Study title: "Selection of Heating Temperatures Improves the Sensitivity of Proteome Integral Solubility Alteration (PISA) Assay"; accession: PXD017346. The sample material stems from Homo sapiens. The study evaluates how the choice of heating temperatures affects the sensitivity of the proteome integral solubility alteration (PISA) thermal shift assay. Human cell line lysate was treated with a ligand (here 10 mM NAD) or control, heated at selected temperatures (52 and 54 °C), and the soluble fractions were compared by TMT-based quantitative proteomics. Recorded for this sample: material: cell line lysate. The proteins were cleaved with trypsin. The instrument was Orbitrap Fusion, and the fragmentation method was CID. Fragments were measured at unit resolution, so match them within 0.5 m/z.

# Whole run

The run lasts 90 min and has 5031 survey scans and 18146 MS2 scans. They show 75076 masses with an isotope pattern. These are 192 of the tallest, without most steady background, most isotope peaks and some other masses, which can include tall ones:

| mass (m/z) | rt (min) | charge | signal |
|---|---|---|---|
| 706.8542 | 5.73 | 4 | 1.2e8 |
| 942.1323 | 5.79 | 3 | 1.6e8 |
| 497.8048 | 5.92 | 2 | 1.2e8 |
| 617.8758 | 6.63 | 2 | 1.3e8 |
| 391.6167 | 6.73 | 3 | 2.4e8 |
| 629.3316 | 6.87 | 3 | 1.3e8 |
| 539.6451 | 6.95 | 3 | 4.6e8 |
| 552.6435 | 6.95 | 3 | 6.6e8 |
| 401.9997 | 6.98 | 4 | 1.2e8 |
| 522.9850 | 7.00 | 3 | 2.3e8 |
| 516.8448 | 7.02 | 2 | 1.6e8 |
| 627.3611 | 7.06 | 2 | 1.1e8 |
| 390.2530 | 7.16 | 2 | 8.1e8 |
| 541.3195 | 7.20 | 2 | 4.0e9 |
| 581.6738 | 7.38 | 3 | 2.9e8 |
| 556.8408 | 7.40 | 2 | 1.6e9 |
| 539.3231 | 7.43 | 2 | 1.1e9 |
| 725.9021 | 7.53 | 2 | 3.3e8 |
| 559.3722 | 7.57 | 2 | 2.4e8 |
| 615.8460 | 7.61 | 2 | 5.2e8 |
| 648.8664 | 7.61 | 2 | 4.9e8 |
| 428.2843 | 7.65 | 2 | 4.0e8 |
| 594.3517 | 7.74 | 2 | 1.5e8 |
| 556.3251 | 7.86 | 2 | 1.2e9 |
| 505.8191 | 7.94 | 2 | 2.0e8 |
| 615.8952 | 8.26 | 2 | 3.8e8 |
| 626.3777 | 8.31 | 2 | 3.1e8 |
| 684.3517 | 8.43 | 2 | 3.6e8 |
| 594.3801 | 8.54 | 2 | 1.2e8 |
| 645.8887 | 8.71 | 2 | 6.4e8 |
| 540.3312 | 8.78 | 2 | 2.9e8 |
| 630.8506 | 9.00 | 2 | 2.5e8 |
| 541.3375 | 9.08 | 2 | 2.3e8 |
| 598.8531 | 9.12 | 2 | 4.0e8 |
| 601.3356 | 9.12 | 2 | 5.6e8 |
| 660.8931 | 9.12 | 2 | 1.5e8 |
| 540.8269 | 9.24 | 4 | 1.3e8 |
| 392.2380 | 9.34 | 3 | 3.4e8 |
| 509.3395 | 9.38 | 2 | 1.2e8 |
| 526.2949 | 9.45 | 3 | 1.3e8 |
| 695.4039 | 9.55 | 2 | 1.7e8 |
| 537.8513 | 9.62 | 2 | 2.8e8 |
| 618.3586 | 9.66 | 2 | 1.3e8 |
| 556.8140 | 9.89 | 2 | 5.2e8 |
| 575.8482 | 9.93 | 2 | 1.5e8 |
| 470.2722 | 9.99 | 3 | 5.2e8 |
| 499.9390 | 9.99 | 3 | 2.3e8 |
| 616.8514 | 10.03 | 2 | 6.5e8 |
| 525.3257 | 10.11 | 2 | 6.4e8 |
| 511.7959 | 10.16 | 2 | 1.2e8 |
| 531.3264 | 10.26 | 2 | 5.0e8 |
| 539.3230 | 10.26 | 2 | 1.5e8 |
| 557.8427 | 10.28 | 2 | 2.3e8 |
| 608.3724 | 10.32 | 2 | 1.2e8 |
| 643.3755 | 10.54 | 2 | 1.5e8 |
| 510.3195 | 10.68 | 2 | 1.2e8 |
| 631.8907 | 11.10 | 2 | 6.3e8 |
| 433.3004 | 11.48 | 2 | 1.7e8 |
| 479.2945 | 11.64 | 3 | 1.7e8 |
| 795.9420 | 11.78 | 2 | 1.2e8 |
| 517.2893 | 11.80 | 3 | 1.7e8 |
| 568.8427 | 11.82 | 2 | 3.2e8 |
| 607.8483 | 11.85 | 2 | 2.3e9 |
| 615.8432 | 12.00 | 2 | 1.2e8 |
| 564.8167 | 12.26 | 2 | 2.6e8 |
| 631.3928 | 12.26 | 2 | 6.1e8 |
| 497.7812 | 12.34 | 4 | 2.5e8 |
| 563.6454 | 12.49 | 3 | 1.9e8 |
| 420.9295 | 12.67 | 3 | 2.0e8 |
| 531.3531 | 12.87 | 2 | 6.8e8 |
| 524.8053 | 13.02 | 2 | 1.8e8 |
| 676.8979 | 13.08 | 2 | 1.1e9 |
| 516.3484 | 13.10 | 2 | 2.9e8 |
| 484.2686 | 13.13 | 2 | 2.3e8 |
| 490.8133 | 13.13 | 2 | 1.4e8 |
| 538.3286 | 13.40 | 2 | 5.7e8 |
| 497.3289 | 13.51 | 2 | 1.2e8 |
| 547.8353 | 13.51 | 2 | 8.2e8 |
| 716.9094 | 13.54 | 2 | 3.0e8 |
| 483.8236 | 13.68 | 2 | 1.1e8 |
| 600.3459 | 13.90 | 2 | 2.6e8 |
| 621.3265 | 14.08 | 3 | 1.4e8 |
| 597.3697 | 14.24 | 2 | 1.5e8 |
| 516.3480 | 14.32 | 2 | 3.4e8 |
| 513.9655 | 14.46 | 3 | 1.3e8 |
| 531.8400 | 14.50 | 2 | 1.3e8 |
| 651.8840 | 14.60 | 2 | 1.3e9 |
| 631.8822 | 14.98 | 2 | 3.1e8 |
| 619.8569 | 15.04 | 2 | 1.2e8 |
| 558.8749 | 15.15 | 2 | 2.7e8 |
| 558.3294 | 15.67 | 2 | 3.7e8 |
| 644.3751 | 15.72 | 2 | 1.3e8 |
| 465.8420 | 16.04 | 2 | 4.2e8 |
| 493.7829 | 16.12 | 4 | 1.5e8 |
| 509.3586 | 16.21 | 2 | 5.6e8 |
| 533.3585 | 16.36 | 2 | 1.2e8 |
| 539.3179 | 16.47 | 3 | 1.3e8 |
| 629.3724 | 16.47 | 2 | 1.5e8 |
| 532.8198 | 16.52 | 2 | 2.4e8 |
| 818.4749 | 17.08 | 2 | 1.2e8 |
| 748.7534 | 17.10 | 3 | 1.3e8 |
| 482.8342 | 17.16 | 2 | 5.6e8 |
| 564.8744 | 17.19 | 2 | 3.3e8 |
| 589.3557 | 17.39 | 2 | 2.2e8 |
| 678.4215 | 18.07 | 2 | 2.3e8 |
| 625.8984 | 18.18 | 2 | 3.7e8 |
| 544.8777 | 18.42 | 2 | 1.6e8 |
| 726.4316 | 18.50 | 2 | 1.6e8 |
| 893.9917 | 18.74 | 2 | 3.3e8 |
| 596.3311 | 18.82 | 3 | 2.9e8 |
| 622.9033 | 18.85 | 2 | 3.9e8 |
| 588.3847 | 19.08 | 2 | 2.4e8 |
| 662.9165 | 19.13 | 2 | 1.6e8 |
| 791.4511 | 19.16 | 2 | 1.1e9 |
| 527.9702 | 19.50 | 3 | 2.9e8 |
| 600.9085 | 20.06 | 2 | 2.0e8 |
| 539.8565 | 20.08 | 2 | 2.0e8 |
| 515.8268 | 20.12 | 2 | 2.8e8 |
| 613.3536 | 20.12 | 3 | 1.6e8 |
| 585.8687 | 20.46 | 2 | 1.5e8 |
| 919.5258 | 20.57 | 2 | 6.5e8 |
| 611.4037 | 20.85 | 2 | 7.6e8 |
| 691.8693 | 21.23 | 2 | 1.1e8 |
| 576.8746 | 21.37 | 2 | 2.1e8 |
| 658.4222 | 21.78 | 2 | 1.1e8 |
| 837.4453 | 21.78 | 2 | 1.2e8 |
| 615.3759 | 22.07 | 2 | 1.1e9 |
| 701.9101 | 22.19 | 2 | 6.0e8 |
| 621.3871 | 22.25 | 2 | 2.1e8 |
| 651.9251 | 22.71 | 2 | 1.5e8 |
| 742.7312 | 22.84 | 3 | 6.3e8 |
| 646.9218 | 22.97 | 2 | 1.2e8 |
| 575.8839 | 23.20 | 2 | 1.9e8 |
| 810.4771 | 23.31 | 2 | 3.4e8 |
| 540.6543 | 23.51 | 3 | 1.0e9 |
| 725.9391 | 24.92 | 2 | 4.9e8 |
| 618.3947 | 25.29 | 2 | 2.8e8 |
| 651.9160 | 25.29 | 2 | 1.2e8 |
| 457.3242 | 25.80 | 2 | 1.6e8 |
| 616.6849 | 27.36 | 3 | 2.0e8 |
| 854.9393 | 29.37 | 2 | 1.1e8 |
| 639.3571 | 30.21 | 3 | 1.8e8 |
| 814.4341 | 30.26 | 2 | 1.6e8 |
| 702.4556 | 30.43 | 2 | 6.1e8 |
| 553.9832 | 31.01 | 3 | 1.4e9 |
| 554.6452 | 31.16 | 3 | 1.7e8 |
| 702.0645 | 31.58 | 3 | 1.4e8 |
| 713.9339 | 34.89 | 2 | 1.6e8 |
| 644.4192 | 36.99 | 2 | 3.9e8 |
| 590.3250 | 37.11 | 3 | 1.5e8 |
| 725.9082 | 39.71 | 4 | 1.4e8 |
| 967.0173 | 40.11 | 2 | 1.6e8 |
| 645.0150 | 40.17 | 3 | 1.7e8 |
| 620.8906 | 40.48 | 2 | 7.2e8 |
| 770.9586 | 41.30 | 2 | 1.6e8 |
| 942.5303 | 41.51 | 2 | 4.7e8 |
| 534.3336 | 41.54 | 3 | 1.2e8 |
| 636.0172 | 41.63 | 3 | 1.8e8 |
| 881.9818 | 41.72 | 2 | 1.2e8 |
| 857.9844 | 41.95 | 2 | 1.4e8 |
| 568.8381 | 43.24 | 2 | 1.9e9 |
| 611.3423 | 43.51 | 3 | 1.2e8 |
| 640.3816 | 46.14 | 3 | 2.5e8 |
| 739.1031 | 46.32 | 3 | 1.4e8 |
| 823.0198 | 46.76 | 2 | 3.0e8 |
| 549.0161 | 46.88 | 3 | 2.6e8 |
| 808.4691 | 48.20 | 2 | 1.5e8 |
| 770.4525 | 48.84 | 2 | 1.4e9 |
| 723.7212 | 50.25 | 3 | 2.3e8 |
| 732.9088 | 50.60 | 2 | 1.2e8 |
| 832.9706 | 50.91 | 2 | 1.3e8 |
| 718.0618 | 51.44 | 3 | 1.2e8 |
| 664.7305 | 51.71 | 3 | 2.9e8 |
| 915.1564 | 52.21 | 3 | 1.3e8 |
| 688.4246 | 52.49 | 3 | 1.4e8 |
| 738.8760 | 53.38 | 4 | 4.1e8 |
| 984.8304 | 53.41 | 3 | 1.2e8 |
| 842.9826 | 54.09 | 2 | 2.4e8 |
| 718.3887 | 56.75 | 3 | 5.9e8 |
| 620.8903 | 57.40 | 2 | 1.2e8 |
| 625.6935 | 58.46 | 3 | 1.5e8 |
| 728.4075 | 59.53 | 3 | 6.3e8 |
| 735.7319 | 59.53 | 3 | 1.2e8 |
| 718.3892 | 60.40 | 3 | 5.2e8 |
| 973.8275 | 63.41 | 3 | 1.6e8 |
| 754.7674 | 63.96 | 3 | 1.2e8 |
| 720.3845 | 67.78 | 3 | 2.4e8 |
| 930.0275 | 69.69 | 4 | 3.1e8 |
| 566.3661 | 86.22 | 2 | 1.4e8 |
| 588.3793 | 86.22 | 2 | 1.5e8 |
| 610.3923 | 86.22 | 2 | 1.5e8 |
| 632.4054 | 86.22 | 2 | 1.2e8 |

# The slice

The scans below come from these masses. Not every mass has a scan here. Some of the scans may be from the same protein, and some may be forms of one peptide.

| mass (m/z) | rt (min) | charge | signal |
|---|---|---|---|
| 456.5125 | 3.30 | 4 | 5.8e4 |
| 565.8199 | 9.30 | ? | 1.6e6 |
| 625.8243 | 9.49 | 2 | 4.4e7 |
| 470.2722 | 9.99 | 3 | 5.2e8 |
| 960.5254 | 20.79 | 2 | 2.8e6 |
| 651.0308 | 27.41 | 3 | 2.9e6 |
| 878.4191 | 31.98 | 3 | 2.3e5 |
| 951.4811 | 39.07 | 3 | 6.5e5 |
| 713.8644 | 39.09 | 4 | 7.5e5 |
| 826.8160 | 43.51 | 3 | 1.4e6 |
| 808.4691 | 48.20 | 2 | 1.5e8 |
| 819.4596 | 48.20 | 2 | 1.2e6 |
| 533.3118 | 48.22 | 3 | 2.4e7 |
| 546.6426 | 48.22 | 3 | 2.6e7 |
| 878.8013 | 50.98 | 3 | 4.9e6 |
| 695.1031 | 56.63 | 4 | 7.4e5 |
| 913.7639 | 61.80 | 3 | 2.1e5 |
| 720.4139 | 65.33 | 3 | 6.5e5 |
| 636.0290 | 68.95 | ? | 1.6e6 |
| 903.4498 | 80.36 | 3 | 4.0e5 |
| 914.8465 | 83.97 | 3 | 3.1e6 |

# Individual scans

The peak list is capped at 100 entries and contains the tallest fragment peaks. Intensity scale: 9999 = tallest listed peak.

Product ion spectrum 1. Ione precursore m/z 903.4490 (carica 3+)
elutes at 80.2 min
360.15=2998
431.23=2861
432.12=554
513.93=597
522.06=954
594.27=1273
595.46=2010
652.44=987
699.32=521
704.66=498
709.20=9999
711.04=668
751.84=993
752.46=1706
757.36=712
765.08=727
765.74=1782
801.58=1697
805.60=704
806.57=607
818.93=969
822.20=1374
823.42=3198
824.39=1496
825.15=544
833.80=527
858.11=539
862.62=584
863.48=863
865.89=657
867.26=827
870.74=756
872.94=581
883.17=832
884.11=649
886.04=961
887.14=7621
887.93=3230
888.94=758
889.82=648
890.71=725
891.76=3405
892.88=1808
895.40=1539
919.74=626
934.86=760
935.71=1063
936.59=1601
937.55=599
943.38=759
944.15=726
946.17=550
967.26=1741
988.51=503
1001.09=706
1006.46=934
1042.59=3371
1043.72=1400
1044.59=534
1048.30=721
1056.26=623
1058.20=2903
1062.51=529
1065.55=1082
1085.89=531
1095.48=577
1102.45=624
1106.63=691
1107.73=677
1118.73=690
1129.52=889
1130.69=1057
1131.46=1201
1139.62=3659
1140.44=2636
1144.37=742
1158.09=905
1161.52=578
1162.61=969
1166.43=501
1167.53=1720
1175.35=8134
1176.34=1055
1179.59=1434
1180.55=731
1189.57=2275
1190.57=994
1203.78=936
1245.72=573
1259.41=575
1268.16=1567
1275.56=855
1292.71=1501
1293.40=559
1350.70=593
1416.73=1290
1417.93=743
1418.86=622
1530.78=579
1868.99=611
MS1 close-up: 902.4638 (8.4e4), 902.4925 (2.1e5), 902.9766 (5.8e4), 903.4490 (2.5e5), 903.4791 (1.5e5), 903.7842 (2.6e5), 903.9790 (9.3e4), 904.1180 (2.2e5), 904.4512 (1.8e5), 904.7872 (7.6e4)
Peptide candidates:
1) [+229.1629]-FTSC[+57.0215]VAFFNILNELNDYAGQR	99%
Marked peaks: 360.15 -> y3+; 431.23 -> y4+; 594.27 -> y5+; 709.20 -> y6+; 823.42 -> y7+; 936.59 -> y8+; 1065.55 -> y9+; 1179.59 -> y10+; 1292.71 -> y11+; 833.80 -> y14++; 895.40 -> b6+; 1042.59 -> b7+; 1189.57 -> b8+; 595.46 -> b8++; 652.44 -> b9++; 1416.73 -> b10+; 765.74 -> b11++; 887.14 -> b13++; 1058.20 -> b16++; 1139.62 -> b17++; 1175.35 -> b18++; 1203.78 -> b19++; 1130.69 -> b17-H2O++; 1275.56 -> y11-NH3+ or a9+; 432.12 -> y4+ 13C; 937.55 -> y8+ 13C; 1043.72 -> b7+ 13C; 1180.55 -> y10+ 13C; 1190.57 -> b8+ 13C; 1417.93 -> b10+ 13C

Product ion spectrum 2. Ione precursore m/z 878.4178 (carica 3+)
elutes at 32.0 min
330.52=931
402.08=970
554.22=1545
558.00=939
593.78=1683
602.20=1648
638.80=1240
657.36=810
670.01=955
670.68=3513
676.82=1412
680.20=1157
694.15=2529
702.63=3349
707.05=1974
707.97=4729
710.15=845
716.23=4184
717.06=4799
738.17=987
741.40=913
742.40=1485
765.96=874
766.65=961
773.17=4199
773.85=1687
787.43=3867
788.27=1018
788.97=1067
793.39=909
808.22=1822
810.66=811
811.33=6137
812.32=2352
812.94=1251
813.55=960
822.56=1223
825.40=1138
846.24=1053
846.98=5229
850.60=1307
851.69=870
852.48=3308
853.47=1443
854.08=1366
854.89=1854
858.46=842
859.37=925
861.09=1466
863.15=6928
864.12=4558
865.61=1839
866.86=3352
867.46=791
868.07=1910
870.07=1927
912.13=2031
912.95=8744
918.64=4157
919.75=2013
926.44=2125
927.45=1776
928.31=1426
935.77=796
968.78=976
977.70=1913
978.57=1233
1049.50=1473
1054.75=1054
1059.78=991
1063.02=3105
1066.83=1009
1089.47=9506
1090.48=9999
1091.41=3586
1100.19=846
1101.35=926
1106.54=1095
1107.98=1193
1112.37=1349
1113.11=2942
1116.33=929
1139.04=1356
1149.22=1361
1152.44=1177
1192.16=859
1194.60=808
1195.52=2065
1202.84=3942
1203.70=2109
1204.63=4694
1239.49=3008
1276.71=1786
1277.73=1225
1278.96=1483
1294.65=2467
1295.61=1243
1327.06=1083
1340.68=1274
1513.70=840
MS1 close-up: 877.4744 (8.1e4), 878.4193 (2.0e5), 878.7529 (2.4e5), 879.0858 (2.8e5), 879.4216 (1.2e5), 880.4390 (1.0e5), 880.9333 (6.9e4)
Peptide candidates:
1) [+229.1629]-TATVGGAMMGSTHIYDMSTVMSR	99%
Marked peaks: 680.20 -> y6+; 811.33 -> y7+; 926.44 -> y8+; 1089.47 -> y9+; 1202.84 -> y10+; 670.68 -> y11++; 858.46 -> y15++; 402.08 -> b2+; 787.43 -> b7+; 918.64 -> b8+; 1049.50 -> b9+; 1106.54 -> b10+; 1294.65 -> b12+; 773.17 -> b14++; 912.13 -> b16++; 977.70 -> b17++; 716.23 -> b13++ or b6+; 788.27 -> b7+ 13C; 812.32 -> y7+ 13C; 919.75 -> b8+ 13C; 1203.70 -> y10+ 13C; 1295.61 -> b12+ 13C

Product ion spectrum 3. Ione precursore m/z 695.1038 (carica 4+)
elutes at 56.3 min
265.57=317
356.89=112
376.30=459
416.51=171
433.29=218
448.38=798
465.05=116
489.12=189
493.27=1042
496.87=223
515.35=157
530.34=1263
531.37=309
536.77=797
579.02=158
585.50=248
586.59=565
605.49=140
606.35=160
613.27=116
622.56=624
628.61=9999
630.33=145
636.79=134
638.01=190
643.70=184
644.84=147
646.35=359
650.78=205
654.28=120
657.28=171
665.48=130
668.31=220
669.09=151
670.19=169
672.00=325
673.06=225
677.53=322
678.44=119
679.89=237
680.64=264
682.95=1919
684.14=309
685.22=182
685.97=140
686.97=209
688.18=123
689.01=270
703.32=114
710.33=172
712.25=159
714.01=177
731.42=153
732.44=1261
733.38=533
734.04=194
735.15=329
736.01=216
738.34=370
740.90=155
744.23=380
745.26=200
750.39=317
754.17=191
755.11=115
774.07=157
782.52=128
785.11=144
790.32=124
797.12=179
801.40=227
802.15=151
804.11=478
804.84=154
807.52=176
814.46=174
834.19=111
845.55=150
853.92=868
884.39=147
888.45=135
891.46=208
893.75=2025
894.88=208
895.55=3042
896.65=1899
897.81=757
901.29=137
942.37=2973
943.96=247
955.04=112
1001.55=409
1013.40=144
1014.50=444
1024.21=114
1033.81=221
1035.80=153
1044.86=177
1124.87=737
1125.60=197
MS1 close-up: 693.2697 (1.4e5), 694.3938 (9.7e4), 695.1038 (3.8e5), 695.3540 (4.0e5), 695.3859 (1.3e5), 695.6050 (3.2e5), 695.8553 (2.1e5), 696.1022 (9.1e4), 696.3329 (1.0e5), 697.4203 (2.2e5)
Peptide candidates:
1) [+229.1629]-ELLFYPPSMEAVVSGESC[+57.0215]PGK[+229.1629] with a sodium ion in place of a proton (+21.982 Da); the site is not settled	90%
Marked peaks: 376.30 -> y1+; 433.29 -> y2+; 530.34 -> y3+; 493.27 -> y7++; 801.40 -> y13++; 893.75 -> y15++; 942.37 -> y16++; 585.50 -> b3+; 732.44 -> b4+; 895.55 -> b5+; 804.11 -> b12++; 853.92 -> b13++; 531.37 -> y3+ 13C; 733.38 -> b4+ 13C; 896.65 -> b5+ 13C

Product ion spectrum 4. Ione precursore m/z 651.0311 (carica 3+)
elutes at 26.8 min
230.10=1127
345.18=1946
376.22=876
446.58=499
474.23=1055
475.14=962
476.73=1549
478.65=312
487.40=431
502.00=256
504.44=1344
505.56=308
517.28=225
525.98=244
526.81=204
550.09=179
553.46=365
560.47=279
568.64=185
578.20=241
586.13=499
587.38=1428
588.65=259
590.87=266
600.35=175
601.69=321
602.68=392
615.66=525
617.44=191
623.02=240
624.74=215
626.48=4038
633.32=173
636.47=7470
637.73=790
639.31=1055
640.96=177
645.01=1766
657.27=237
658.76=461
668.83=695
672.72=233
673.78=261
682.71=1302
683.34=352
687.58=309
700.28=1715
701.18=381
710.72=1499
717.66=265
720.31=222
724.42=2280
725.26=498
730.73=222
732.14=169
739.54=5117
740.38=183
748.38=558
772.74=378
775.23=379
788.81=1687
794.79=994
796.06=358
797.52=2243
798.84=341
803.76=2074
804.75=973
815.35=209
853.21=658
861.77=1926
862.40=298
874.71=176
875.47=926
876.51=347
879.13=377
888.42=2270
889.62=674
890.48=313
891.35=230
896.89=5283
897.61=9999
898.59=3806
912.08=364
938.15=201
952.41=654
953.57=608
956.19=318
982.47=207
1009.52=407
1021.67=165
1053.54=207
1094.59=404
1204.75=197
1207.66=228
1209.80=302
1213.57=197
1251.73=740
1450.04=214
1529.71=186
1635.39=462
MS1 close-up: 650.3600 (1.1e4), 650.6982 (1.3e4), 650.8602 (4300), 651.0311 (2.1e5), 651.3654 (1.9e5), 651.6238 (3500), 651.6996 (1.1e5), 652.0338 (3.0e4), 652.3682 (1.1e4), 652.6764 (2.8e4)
Peptide candidates:
1) [+229.1629]-DEILPTTPISEQK[+229.1629] with a sodium ion in place of a proton (+21.982 Da); the site is not settled	90%
Marked peaks: 376.22 -> y1+; 504.44 -> y2+; 476.73 -> y6++; 1053.54 -> y7+; 1251.73 -> y9+; 626.48 -> y9++; 739.54 -> y11++; 803.76 -> y12++; 345.18 -> b1+; 474.23 -> b2+; 587.38 -> b3+; 700.28 -> b4+; 797.52 -> b5+; 1209.80 -> b9+; 788.81 -> b12++; 487.40 -> y2-NH3+; 724.42 -> b11++ or y4-H2O+; 645.01 -> precursor-H2O+++; 505.56 -> y2+ 13C; 701.18 -> b4+ 13C

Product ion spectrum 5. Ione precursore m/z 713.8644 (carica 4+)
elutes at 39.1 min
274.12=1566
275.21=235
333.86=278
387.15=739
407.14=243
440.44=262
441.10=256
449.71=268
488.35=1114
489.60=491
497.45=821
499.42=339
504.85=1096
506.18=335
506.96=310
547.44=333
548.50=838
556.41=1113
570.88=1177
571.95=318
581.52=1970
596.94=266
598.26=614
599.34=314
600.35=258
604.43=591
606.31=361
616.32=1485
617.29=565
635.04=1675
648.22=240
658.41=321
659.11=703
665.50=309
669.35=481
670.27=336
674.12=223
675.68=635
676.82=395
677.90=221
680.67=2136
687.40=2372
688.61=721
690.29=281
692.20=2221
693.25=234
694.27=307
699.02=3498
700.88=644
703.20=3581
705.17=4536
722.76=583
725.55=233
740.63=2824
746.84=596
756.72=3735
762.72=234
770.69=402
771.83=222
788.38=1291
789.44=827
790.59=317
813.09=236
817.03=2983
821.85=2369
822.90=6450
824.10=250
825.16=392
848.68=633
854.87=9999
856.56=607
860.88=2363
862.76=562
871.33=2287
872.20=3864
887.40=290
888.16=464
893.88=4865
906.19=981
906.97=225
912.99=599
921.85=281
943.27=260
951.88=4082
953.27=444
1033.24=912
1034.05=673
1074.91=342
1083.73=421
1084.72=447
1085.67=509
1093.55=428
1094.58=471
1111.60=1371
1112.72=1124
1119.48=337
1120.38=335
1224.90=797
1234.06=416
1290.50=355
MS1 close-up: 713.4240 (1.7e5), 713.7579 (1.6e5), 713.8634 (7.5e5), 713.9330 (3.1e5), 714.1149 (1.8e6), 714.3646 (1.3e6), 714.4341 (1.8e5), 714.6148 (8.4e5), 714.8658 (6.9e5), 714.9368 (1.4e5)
Peptide candidates:
1) [+229.1629]-VHTVMTLEQQDMVC[+57.0215]YTAQTLVR	99%
Marked peaks: 274.12 -> y2+; 387.15 -> y3+; 488.35 -> y4+; 616.32 -> y5+; 687.40 -> y6+; 788.38 -> y7+; 1111.60 -> y9+; 556.41 -> y9++; 570.88 -> b8++; 635.04 -> b9++; 699.02 -> b10++; 756.72 -> b11++; 821.85 -> b12++; 871.33 -> b13++; 951.88 -> b14++; 1033.24 -> b15++; 669.35 -> y6-H2O+; 1093.55 -> y9-H2O+; 497.45 -> b7-H2O++; 617.29 -> y5+ 13C; 789.44 -> y7+ 13C; 1112.72 -> y9+ 13C

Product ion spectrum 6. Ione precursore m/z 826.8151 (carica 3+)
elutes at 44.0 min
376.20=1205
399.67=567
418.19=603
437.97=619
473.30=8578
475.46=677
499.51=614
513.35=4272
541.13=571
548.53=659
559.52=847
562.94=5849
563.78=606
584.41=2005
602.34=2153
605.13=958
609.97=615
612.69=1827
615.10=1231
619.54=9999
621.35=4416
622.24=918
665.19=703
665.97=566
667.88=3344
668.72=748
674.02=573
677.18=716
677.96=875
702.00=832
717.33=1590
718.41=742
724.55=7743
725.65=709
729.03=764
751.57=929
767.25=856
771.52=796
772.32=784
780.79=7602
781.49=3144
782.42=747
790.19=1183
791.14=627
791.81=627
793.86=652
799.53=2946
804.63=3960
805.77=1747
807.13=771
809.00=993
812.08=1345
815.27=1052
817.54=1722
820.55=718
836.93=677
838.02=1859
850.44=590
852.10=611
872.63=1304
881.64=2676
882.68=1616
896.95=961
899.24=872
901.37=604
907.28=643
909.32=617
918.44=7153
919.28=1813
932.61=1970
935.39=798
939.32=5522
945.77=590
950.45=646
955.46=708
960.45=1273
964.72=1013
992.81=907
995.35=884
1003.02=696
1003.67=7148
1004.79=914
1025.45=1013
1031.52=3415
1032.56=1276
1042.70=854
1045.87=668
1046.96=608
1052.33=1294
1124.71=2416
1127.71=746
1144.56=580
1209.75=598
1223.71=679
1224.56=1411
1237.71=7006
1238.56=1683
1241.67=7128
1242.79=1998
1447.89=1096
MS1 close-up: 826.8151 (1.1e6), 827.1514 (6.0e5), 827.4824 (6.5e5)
Peptide candidates:
1) [+229.1629]-RVNSLPEVLPILNSDEPK[+229.1629]	99%
Marked peaks: 376.20 -> y1+; 473.30 -> y2+; 602.34 -> y3+; 717.33 -> y4+; 918.44 -> y6+; 1031.52 -> y7+; 1144.56 -> y8+; 1241.67 -> y9+; 621.35 -> y9++; 677.96 -> y10++; 896.95 -> y14++; 799.53 -> b5+; 1025.45 -> b7+; 513.35 -> b7++; 1124.71 -> b8+; 562.94 -> b8++; 1237.71 -> b9+; 619.54 -> b9++; 667.88 -> b10++; 1447.89 -> b11+; 724.55 -> b11++; 780.79 -> b12++; 838.02 -> b13++; 881.64 -> b14++; 939.32 -> b15++; 1003.67 -> b16++; 1052.33 -> b17++; 584.41 -> y3-H2O+; 1223.71 -> y9-H2O+; 872.63 -> b14-H2O++; 771.52 -> a5+; 919.28 -> y6+ 13C; 1032.56 -> y7+ 13C; 1238.56 -> b9+ 13C; 1242.79 -> y9+ 13C

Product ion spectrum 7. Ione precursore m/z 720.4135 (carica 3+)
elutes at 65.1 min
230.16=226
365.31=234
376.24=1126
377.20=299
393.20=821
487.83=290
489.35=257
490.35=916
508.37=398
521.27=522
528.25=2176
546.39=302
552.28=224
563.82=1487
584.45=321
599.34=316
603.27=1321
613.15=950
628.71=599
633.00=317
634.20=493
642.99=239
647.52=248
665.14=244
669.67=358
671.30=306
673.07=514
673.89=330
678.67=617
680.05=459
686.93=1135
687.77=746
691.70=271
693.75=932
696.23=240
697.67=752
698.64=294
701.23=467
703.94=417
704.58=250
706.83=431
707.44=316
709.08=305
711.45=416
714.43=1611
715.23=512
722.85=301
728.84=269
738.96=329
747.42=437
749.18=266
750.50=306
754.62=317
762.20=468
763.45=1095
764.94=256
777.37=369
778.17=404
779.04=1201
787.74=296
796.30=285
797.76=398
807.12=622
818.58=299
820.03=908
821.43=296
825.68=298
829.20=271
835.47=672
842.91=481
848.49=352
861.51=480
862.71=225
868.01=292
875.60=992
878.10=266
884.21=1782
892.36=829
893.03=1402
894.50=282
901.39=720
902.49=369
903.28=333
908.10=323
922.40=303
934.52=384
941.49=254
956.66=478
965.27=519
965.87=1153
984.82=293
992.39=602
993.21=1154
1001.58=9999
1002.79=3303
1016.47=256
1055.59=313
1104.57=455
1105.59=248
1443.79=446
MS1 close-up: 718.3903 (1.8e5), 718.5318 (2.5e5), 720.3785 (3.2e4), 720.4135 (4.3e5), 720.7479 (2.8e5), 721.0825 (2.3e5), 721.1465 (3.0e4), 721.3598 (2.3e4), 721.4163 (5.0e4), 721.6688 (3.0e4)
Peptide candidates: unknown

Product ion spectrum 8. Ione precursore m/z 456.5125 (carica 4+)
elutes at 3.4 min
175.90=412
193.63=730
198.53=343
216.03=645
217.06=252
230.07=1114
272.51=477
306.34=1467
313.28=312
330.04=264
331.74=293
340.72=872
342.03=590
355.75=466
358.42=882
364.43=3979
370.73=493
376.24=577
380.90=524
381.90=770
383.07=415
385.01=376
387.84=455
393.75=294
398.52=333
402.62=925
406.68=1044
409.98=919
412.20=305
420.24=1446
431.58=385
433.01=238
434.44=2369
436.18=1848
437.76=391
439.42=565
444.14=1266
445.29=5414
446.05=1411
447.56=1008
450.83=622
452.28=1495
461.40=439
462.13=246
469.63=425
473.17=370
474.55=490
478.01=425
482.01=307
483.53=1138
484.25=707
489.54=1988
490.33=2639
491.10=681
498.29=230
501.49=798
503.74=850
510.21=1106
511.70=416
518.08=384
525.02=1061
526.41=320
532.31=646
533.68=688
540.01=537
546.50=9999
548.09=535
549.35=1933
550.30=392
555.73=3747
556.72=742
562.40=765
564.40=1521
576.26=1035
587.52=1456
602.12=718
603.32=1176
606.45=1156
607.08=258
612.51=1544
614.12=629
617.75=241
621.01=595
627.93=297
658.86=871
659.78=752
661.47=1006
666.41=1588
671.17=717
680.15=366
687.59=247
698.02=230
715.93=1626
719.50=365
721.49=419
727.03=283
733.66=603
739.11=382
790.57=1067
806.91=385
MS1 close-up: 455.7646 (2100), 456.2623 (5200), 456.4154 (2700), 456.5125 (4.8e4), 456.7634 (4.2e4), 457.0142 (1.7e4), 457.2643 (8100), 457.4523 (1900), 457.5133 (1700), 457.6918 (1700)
Peptide candidates:
1) [+229.1629]-RPEDRPAGPQNK[+229.1629]	98%
Marked peaks: 490.33 -> y2+; 606.45 -> y9++; 483.53 -> b2+; 612.51 -> b3+; 364.43 -> b4++; 445.29 -> b10+++; 452.28 -> precursor-H2O++++

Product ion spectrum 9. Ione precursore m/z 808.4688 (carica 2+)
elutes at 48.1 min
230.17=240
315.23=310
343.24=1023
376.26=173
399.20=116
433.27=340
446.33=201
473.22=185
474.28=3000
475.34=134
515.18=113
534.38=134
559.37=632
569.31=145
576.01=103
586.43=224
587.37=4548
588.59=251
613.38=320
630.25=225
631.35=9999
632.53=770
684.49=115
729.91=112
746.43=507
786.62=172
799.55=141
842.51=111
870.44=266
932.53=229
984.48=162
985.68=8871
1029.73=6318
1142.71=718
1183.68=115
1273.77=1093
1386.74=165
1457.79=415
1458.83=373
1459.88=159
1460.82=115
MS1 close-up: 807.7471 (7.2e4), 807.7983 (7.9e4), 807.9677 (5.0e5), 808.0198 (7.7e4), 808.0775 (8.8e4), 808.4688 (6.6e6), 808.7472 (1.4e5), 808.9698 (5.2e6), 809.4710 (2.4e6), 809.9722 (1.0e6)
Peptide candidates:
1) [+229.1629]-IMLPWDPTGK[+229.1629]	99%
Marked peaks: 376.26 -> y1+; 433.27 -> y2+; 534.38 -> y3+; 631.35 -> y4+; 746.43 -> y5+; 932.53 -> y6+; 1029.73 -> y7+; 1142.71 -> y8+; 1273.77 -> y9+; 343.24 -> b1+; 474.28 -> b2+; 587.37 -> b3+; 870.44 -> b5+; 985.68 -> b6+; 1183.68 -> b8+; 613.38 -> y4-H2O+; 569.31 -> b3-H2O+; 315.23 -> a1+; 446.33 -> a2+; 559.37 -> a3+; 475.34 -> b2+ 13C; 632.53 -> y4+ 13C

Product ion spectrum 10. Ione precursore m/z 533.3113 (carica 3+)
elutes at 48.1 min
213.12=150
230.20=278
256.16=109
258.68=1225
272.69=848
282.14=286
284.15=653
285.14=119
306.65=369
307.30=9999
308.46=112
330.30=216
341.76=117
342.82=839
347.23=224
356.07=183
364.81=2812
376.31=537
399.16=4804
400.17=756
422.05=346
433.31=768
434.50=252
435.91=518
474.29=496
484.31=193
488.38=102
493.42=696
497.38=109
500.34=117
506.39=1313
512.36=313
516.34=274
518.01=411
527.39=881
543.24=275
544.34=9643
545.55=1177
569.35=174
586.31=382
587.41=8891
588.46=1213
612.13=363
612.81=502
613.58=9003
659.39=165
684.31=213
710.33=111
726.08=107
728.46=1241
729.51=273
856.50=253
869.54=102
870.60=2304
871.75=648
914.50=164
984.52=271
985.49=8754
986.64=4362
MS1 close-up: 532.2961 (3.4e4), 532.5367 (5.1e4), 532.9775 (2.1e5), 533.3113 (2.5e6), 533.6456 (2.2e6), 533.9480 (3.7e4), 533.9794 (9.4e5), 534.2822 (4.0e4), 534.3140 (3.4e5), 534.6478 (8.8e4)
Compared with scan 9, this peptide measures about 18.01 Da lighter. Shared peaks include that scan's b2+, b3+, b5+, b6+, y1+ and y2+. Shifted by that mass: scan 9's y3+ to 516.34, y4+ to 613.58, y5+ to 728.46, y6+ to 914.50.
Peptide candidates:
1) [+229.1629]-IMLPWDPT[-18.0106]GK[+229.1629]	90%
Marked peaks: 376.31 -> y1+; 433.31 -> y2+; 516.34 -> y3+; 258.68 -> y3++; 613.58 -> y4+; 307.30 -> y4++; 728.46 -> y5+; 364.81 -> y5++; 914.50 -> y6+; 506.39 -> y7++; 474.29 -> b2+; 587.41 -> b3+; 342.82 -> b4++; 870.60 -> b5+; 435.91 -> b5++; 985.49 -> b6+; 493.42 -> b6++; 527.39 -> precursor-H2O+++; 434.50 -> y2+ 13C; 588.46 -> b3+ 13C; 729.51 -> y5+ 13C; 871.75 -> b5+ 13C; 986.64 -> b6+ 13C

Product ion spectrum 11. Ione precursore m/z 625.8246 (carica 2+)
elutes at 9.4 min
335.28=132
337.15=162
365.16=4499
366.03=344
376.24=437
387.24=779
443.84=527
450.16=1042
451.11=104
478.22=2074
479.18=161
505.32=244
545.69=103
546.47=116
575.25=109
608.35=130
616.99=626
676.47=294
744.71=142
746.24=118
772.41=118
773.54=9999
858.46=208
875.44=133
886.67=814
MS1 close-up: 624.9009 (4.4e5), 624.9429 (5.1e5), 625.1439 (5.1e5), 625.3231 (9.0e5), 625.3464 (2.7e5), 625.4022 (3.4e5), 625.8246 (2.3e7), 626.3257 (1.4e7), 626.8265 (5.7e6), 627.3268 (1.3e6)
Peptide candidates:
1) C[+57.0215]GFLPGNEK[+229.1629]	99%
Marked peaks: 376.24 -> y1+; 505.32 -> y2+; 676.47 -> y4+; 773.54 -> y5+; 387.24 -> y5++; 886.67 -> y6+; 443.84 -> y6++; 365.16 -> b3+; 478.22 -> b4+; 575.25 -> b5+; 875.44 -> b8+; 858.46 -> b8-NH3+; 337.15 -> a3+; 450.16 -> a4+; 616.99 -> precursor-H2O++; 366.03 -> b3+ 13C; 479.18 -> b4+ 13C

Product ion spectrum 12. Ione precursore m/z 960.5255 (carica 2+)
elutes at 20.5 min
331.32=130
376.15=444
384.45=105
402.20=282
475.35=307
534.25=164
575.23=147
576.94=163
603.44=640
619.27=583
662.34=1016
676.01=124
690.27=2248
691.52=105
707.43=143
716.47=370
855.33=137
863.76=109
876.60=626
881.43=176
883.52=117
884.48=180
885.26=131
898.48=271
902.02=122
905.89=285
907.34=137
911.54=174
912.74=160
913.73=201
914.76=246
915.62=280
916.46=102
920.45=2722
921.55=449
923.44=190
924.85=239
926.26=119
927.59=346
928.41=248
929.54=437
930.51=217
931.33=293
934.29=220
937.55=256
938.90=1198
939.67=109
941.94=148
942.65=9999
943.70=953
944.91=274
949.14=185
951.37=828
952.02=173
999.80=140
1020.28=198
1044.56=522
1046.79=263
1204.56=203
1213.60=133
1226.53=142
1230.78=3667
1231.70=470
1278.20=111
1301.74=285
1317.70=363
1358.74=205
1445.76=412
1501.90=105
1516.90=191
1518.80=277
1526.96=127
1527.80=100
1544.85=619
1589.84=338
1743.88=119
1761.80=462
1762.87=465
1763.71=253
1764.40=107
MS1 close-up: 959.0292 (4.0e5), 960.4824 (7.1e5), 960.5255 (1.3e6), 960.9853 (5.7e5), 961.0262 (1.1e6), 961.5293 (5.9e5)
Peptide candidates:
1) [+229.1629]-TAC[+57.0215]GAPSGIC[+57.0215]LQVK[+229.1629]	99%
Marked peaks: 376.15 -> y1+; 475.35 -> y2+; 603.44 -> y3+; 716.47 -> y4+; 876.60 -> y5+; 1046.79 -> y7+; 1230.78 -> y9+; 1301.74 -> y10+; 1358.74 -> y11+; 1518.80 -> y12+; 1589.84 -> y13+; 402.20 -> b2+; 619.27 -> b4+; 690.27 -> b5+; 931.33 -> b8+; 1044.56 -> b9+; 1204.56 -> b10+; 1317.70 -> b11+; 1445.76 -> b12+; 1544.85 -> b13+; 662.34 -> a5+; 951.37 -> precursor-H2O++; 1231.70 -> y9+ 13C

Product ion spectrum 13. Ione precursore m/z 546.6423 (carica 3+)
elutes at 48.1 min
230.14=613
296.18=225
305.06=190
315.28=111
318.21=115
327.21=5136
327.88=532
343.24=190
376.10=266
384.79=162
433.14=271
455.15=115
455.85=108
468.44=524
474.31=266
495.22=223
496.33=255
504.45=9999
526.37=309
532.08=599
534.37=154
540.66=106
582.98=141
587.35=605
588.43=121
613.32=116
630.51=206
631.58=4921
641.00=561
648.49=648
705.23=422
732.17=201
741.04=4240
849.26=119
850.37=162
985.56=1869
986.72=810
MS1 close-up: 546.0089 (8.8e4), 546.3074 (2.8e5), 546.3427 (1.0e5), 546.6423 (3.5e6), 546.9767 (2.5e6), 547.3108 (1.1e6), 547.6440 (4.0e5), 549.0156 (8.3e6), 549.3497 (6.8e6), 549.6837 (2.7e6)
Relative to scan 9, this peptide measures about 21.98 Da heavier. Recurring here: scan 9's b2+, b3+, y2+ and y4+.
Peptide candidates:
1) [+229.1629]-IMLPWDPTGK[+229.1629] plus a sodium ion in place of a proton (+21.982 Da), site not determined	90%
Marked peaks: 433.14 -> y2+; 631.58 -> y4+; 526.37 -> y7++; 648.49 -> y9++; 474.31 -> b2+; 587.35 -> b3+; 504.45 -> b6++; 495.22 -> b6-H2O++; 588.43 -> b3+ 13C

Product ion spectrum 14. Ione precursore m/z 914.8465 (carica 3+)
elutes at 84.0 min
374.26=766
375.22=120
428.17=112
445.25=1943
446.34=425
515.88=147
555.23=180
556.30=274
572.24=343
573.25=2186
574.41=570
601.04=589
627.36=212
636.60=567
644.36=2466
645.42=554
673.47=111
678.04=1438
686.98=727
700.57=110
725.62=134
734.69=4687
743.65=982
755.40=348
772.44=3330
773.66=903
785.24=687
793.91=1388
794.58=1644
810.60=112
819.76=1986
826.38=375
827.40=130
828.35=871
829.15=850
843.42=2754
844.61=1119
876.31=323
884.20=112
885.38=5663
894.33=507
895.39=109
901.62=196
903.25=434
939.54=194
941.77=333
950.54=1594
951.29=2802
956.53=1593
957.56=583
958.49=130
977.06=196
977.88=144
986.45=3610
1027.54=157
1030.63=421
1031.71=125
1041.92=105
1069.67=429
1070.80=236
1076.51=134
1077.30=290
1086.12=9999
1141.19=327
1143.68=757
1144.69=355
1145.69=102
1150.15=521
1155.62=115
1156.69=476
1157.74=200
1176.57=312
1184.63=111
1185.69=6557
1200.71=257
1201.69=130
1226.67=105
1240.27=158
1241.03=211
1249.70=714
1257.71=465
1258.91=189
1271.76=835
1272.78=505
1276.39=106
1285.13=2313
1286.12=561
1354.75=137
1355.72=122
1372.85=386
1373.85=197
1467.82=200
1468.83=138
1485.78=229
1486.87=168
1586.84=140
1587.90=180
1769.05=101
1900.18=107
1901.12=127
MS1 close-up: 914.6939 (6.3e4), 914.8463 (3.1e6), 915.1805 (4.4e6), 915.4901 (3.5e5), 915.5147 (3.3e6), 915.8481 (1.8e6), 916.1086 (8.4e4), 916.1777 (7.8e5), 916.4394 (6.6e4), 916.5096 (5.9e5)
Peptide candidates:
1) [+229.1629]-AGTLTVEELGATLTSLLAQAQAQAR	99%
Marked peaks: 374.26 -> y3+; 445.25 -> y4+; 573.25 -> y5+; 644.36 -> y6+; 843.42 -> y8+; 956.53 -> y9+; 1069.67 -> y10+; 1156.69 -> y11+; 1257.71 -> y12+; 1030.63 -> b8+; 1143.68 -> b9+; 1200.71 -> b10+; 1271.76 -> b11+; 1372.85 -> b12+; 686.98 -> b12++; 1485.78 -> b13+; 743.65 -> b13++; 793.91 -> b14++; 950.54 -> b17++; 1285.13 -> b24++; 556.30 -> y5-NH3+; 627.36 -> y6-NH3+; 755.40 -> y7-NH3+; 826.38 -> y8-NH3+; 678.04 -> b12-H2O++; 734.69 -> b13-H2O++; 828.35 -> b15-H2O++; 885.38 -> b16-H2O++; 941.77 -> b17-H2O++; 772.44 -> y7+ or b6+; 986.45 -> y19++ or b18++; 375.22 -> y3+ 13C; 446.34 -> y4+ 13C; 574.41 -> y5+ 13C; 827.40 -> y8-NH3+ 13C; 844.61 -> y8+ 13C; 957.56 -> y9+ 13C; 1031.71 -> b8+ 13C; 1070.80 -> y10+ 13C; 1144.69 -> b9+ 13C; 1157.74 -> y11+ 13C; 1201.69 -> b10+ 13C; 1272.78 -> b11+ 13C; 1373.85 -> b12+ 13C; 1486.87 -> b13+ 13C

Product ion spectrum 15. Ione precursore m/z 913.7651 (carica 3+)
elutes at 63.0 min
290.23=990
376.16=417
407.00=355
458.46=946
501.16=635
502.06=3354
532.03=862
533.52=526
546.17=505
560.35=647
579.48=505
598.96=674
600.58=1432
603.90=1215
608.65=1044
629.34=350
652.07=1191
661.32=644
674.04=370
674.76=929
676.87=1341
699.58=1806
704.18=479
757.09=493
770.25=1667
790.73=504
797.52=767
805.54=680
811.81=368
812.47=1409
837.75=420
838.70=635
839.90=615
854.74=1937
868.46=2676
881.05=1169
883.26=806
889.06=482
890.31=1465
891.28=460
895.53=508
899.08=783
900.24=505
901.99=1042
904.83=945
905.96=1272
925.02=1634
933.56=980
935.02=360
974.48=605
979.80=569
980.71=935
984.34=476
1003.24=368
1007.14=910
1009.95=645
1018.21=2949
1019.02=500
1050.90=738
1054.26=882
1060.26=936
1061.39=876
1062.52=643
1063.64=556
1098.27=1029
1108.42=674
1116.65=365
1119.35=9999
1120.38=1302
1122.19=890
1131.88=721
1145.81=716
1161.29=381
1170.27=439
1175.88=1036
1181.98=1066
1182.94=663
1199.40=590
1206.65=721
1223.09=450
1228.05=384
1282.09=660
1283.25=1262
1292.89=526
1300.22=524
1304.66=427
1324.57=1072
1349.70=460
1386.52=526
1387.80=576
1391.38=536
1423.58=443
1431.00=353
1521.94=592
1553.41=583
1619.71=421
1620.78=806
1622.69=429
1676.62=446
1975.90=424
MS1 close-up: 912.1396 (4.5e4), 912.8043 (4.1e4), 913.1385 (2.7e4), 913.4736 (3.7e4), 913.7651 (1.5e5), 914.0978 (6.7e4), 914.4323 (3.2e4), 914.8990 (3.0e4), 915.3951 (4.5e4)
Peptide candidates: unidentified

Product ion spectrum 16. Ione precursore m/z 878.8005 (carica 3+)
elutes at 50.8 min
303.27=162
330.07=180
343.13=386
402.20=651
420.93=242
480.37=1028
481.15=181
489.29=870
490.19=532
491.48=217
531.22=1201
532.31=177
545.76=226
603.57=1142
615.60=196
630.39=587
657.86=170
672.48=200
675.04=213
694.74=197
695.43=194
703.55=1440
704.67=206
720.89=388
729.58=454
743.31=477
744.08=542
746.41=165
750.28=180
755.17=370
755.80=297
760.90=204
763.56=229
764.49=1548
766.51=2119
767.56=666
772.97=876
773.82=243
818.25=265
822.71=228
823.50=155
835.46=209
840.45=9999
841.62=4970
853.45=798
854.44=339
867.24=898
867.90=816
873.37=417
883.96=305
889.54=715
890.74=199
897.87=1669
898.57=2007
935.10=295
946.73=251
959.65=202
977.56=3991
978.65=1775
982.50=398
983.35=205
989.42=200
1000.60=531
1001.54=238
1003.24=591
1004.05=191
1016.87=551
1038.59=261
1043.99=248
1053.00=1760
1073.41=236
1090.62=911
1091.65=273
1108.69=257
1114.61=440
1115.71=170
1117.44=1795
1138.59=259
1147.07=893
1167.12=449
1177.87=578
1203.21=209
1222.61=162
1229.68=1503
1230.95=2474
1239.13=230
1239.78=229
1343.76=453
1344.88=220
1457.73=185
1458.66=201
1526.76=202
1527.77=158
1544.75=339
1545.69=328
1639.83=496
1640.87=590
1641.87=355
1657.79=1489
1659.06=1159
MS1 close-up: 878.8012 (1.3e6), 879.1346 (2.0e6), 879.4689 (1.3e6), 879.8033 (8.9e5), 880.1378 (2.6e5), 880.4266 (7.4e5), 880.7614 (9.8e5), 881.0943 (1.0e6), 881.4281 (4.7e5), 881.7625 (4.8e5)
Peptide candidates:
1) [+229.1629]-LFLYSFNDNNSIHPLVEVQR	99%
Marked peaks: 402.20 -> y3+; 531.22 -> y4+; 630.39 -> y5+; 840.45 -> y7+; 977.56 -> y8+; 489.29 -> y8++; 1090.62 -> y9+; 703.55 -> y12++; 760.90 -> y13++; 935.10 -> y16++; 603.57 -> b3+; 766.51 -> b4+; 853.45 -> b5+; 1000.60 -> b6+; 1114.61 -> b7+; 1229.68 -> b8+; 1343.76 -> b9+; 1457.73 -> b10+; 1544.75 -> b11+; 772.97 -> b11++; 1657.79 -> b12+; 897.87 -> b13++; 1003.24 -> b15++; 1053.00 -> b16++; 1117.44 -> b17++; 1230.95 -> b19++; 835.46 -> b5-H2O+; 982.50 -> b6-H2O+; 1526.76 -> b11-H2O+; 1639.83 -> b12-H2O+; 532.31 -> y4+ 13C; 767.56 -> b4+ 13C; 841.62 -> y7+ 13C; 854.44 -> b5+ 13C; 978.65 -> y8+ 13C; 983.35 -> b6-H2O+ 13C; 1001.54 -> b6+ 13C; 1091.65 -> y9+ 13C; 1115.71 -> b7+ 13C; 1344.88 -> b9+ 13C; 1458.66 -> b10+ 13C; 1545.69 -> b11+ 13C

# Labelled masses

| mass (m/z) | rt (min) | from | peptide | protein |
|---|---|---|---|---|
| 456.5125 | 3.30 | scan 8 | [+229.1629]-RPEDRPAGPQNK[+229.1629] | DPH7 |
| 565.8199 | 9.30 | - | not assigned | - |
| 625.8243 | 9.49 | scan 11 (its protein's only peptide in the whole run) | C[+57.0215]GFLPGNEK[+229.1629] | PSME2 (rests on one peptide) |
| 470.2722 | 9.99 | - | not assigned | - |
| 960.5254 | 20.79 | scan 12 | [+229.1629]-TAC[+57.0215]GAPSGIC[+57.0215]LQVK[+229.1629] | ITGA6 |
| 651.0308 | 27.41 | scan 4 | [+229.1629]-DEILPTTPISEQK[+229.1629] with a sodium ion in place of a proton (+21.982 Da); the site is not settled | RPS3 |
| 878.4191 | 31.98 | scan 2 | [+229.1629]-TATVGGAMMGSTHIYDMSTVMSR | SF3B2 |
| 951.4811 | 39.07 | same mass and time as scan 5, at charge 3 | [+229.1629]-VHTVMTLEQQDMVC[+57.0215]YTAQTLVR | ILF2 |
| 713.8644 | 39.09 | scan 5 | [+229.1629]-VHTVMTLEQQDMVC[+57.0215]YTAQTLVR | ILF2 |
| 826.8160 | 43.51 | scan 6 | [+229.1629]-RVNSLPEVLPILNSDEPK[+229.1629] | ITGA6 |
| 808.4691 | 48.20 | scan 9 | [+229.1629]-IMLPWDPTGK[+229.1629] | RPS3 |
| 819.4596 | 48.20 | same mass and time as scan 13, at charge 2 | [+229.1629]-IMLPWDPTGK[+229.1629] with a sodium ion in place of a proton (+21.982 Da) (unlocalised) | RPS3 |
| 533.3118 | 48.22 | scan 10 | [+229.1629]-IMLPWDPT[-18.0106]GK[+229.1629] | RPS3 |
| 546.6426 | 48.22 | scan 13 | [+229.1629]-IMLPWDPTGK[+229.1629] with a sodium ion in place of a proton (+21.982 Da) (unlocalised) | RPS3 |
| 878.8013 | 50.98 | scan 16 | [+229.1629]-LFLYSFNDNNSIHPLVEVQR | DPH7 |
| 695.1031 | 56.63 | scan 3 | [+229.1629]-ELLFYPPSMEAVVSGESC[+57.0215]PGK[+229.1629] plus a sodium ion in place of a proton (+21.982 Da), site not determined | NOMO1 (or a close relative) |
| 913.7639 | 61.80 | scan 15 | not assigned | - |
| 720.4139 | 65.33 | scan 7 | not assigned | - |
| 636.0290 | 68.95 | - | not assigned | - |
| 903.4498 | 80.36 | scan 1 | [+229.1629]-FTSC[+57.0215]VAFFNILNELNDYAGQR | FNBP1L |
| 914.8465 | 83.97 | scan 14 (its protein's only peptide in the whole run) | [+229.1629]-AGTLTVEELGATLTSLLAQAQAQAR | EPPK1 (rests on one peptide) |

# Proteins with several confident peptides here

- Scans 4, 9, 10 and 13: 2 peptides of Small ribosomal subunit protein uS3 (RPS3, P23396). These scans cover residues 188-197 and 215-227 of its 243 residues.
- Scans 6 and 12: 2 peptides of Integrin alpha-6 (ITGA6, P23229). These scans cover residues 526-539 and 635-652 of its 1130 residues.
- Scans 8 and 16: 2 peptides of Diphthine methyltransferase (DPH7, Q9BTV6). These scans cover residues 40-51 and 66-85 of its 452 residues.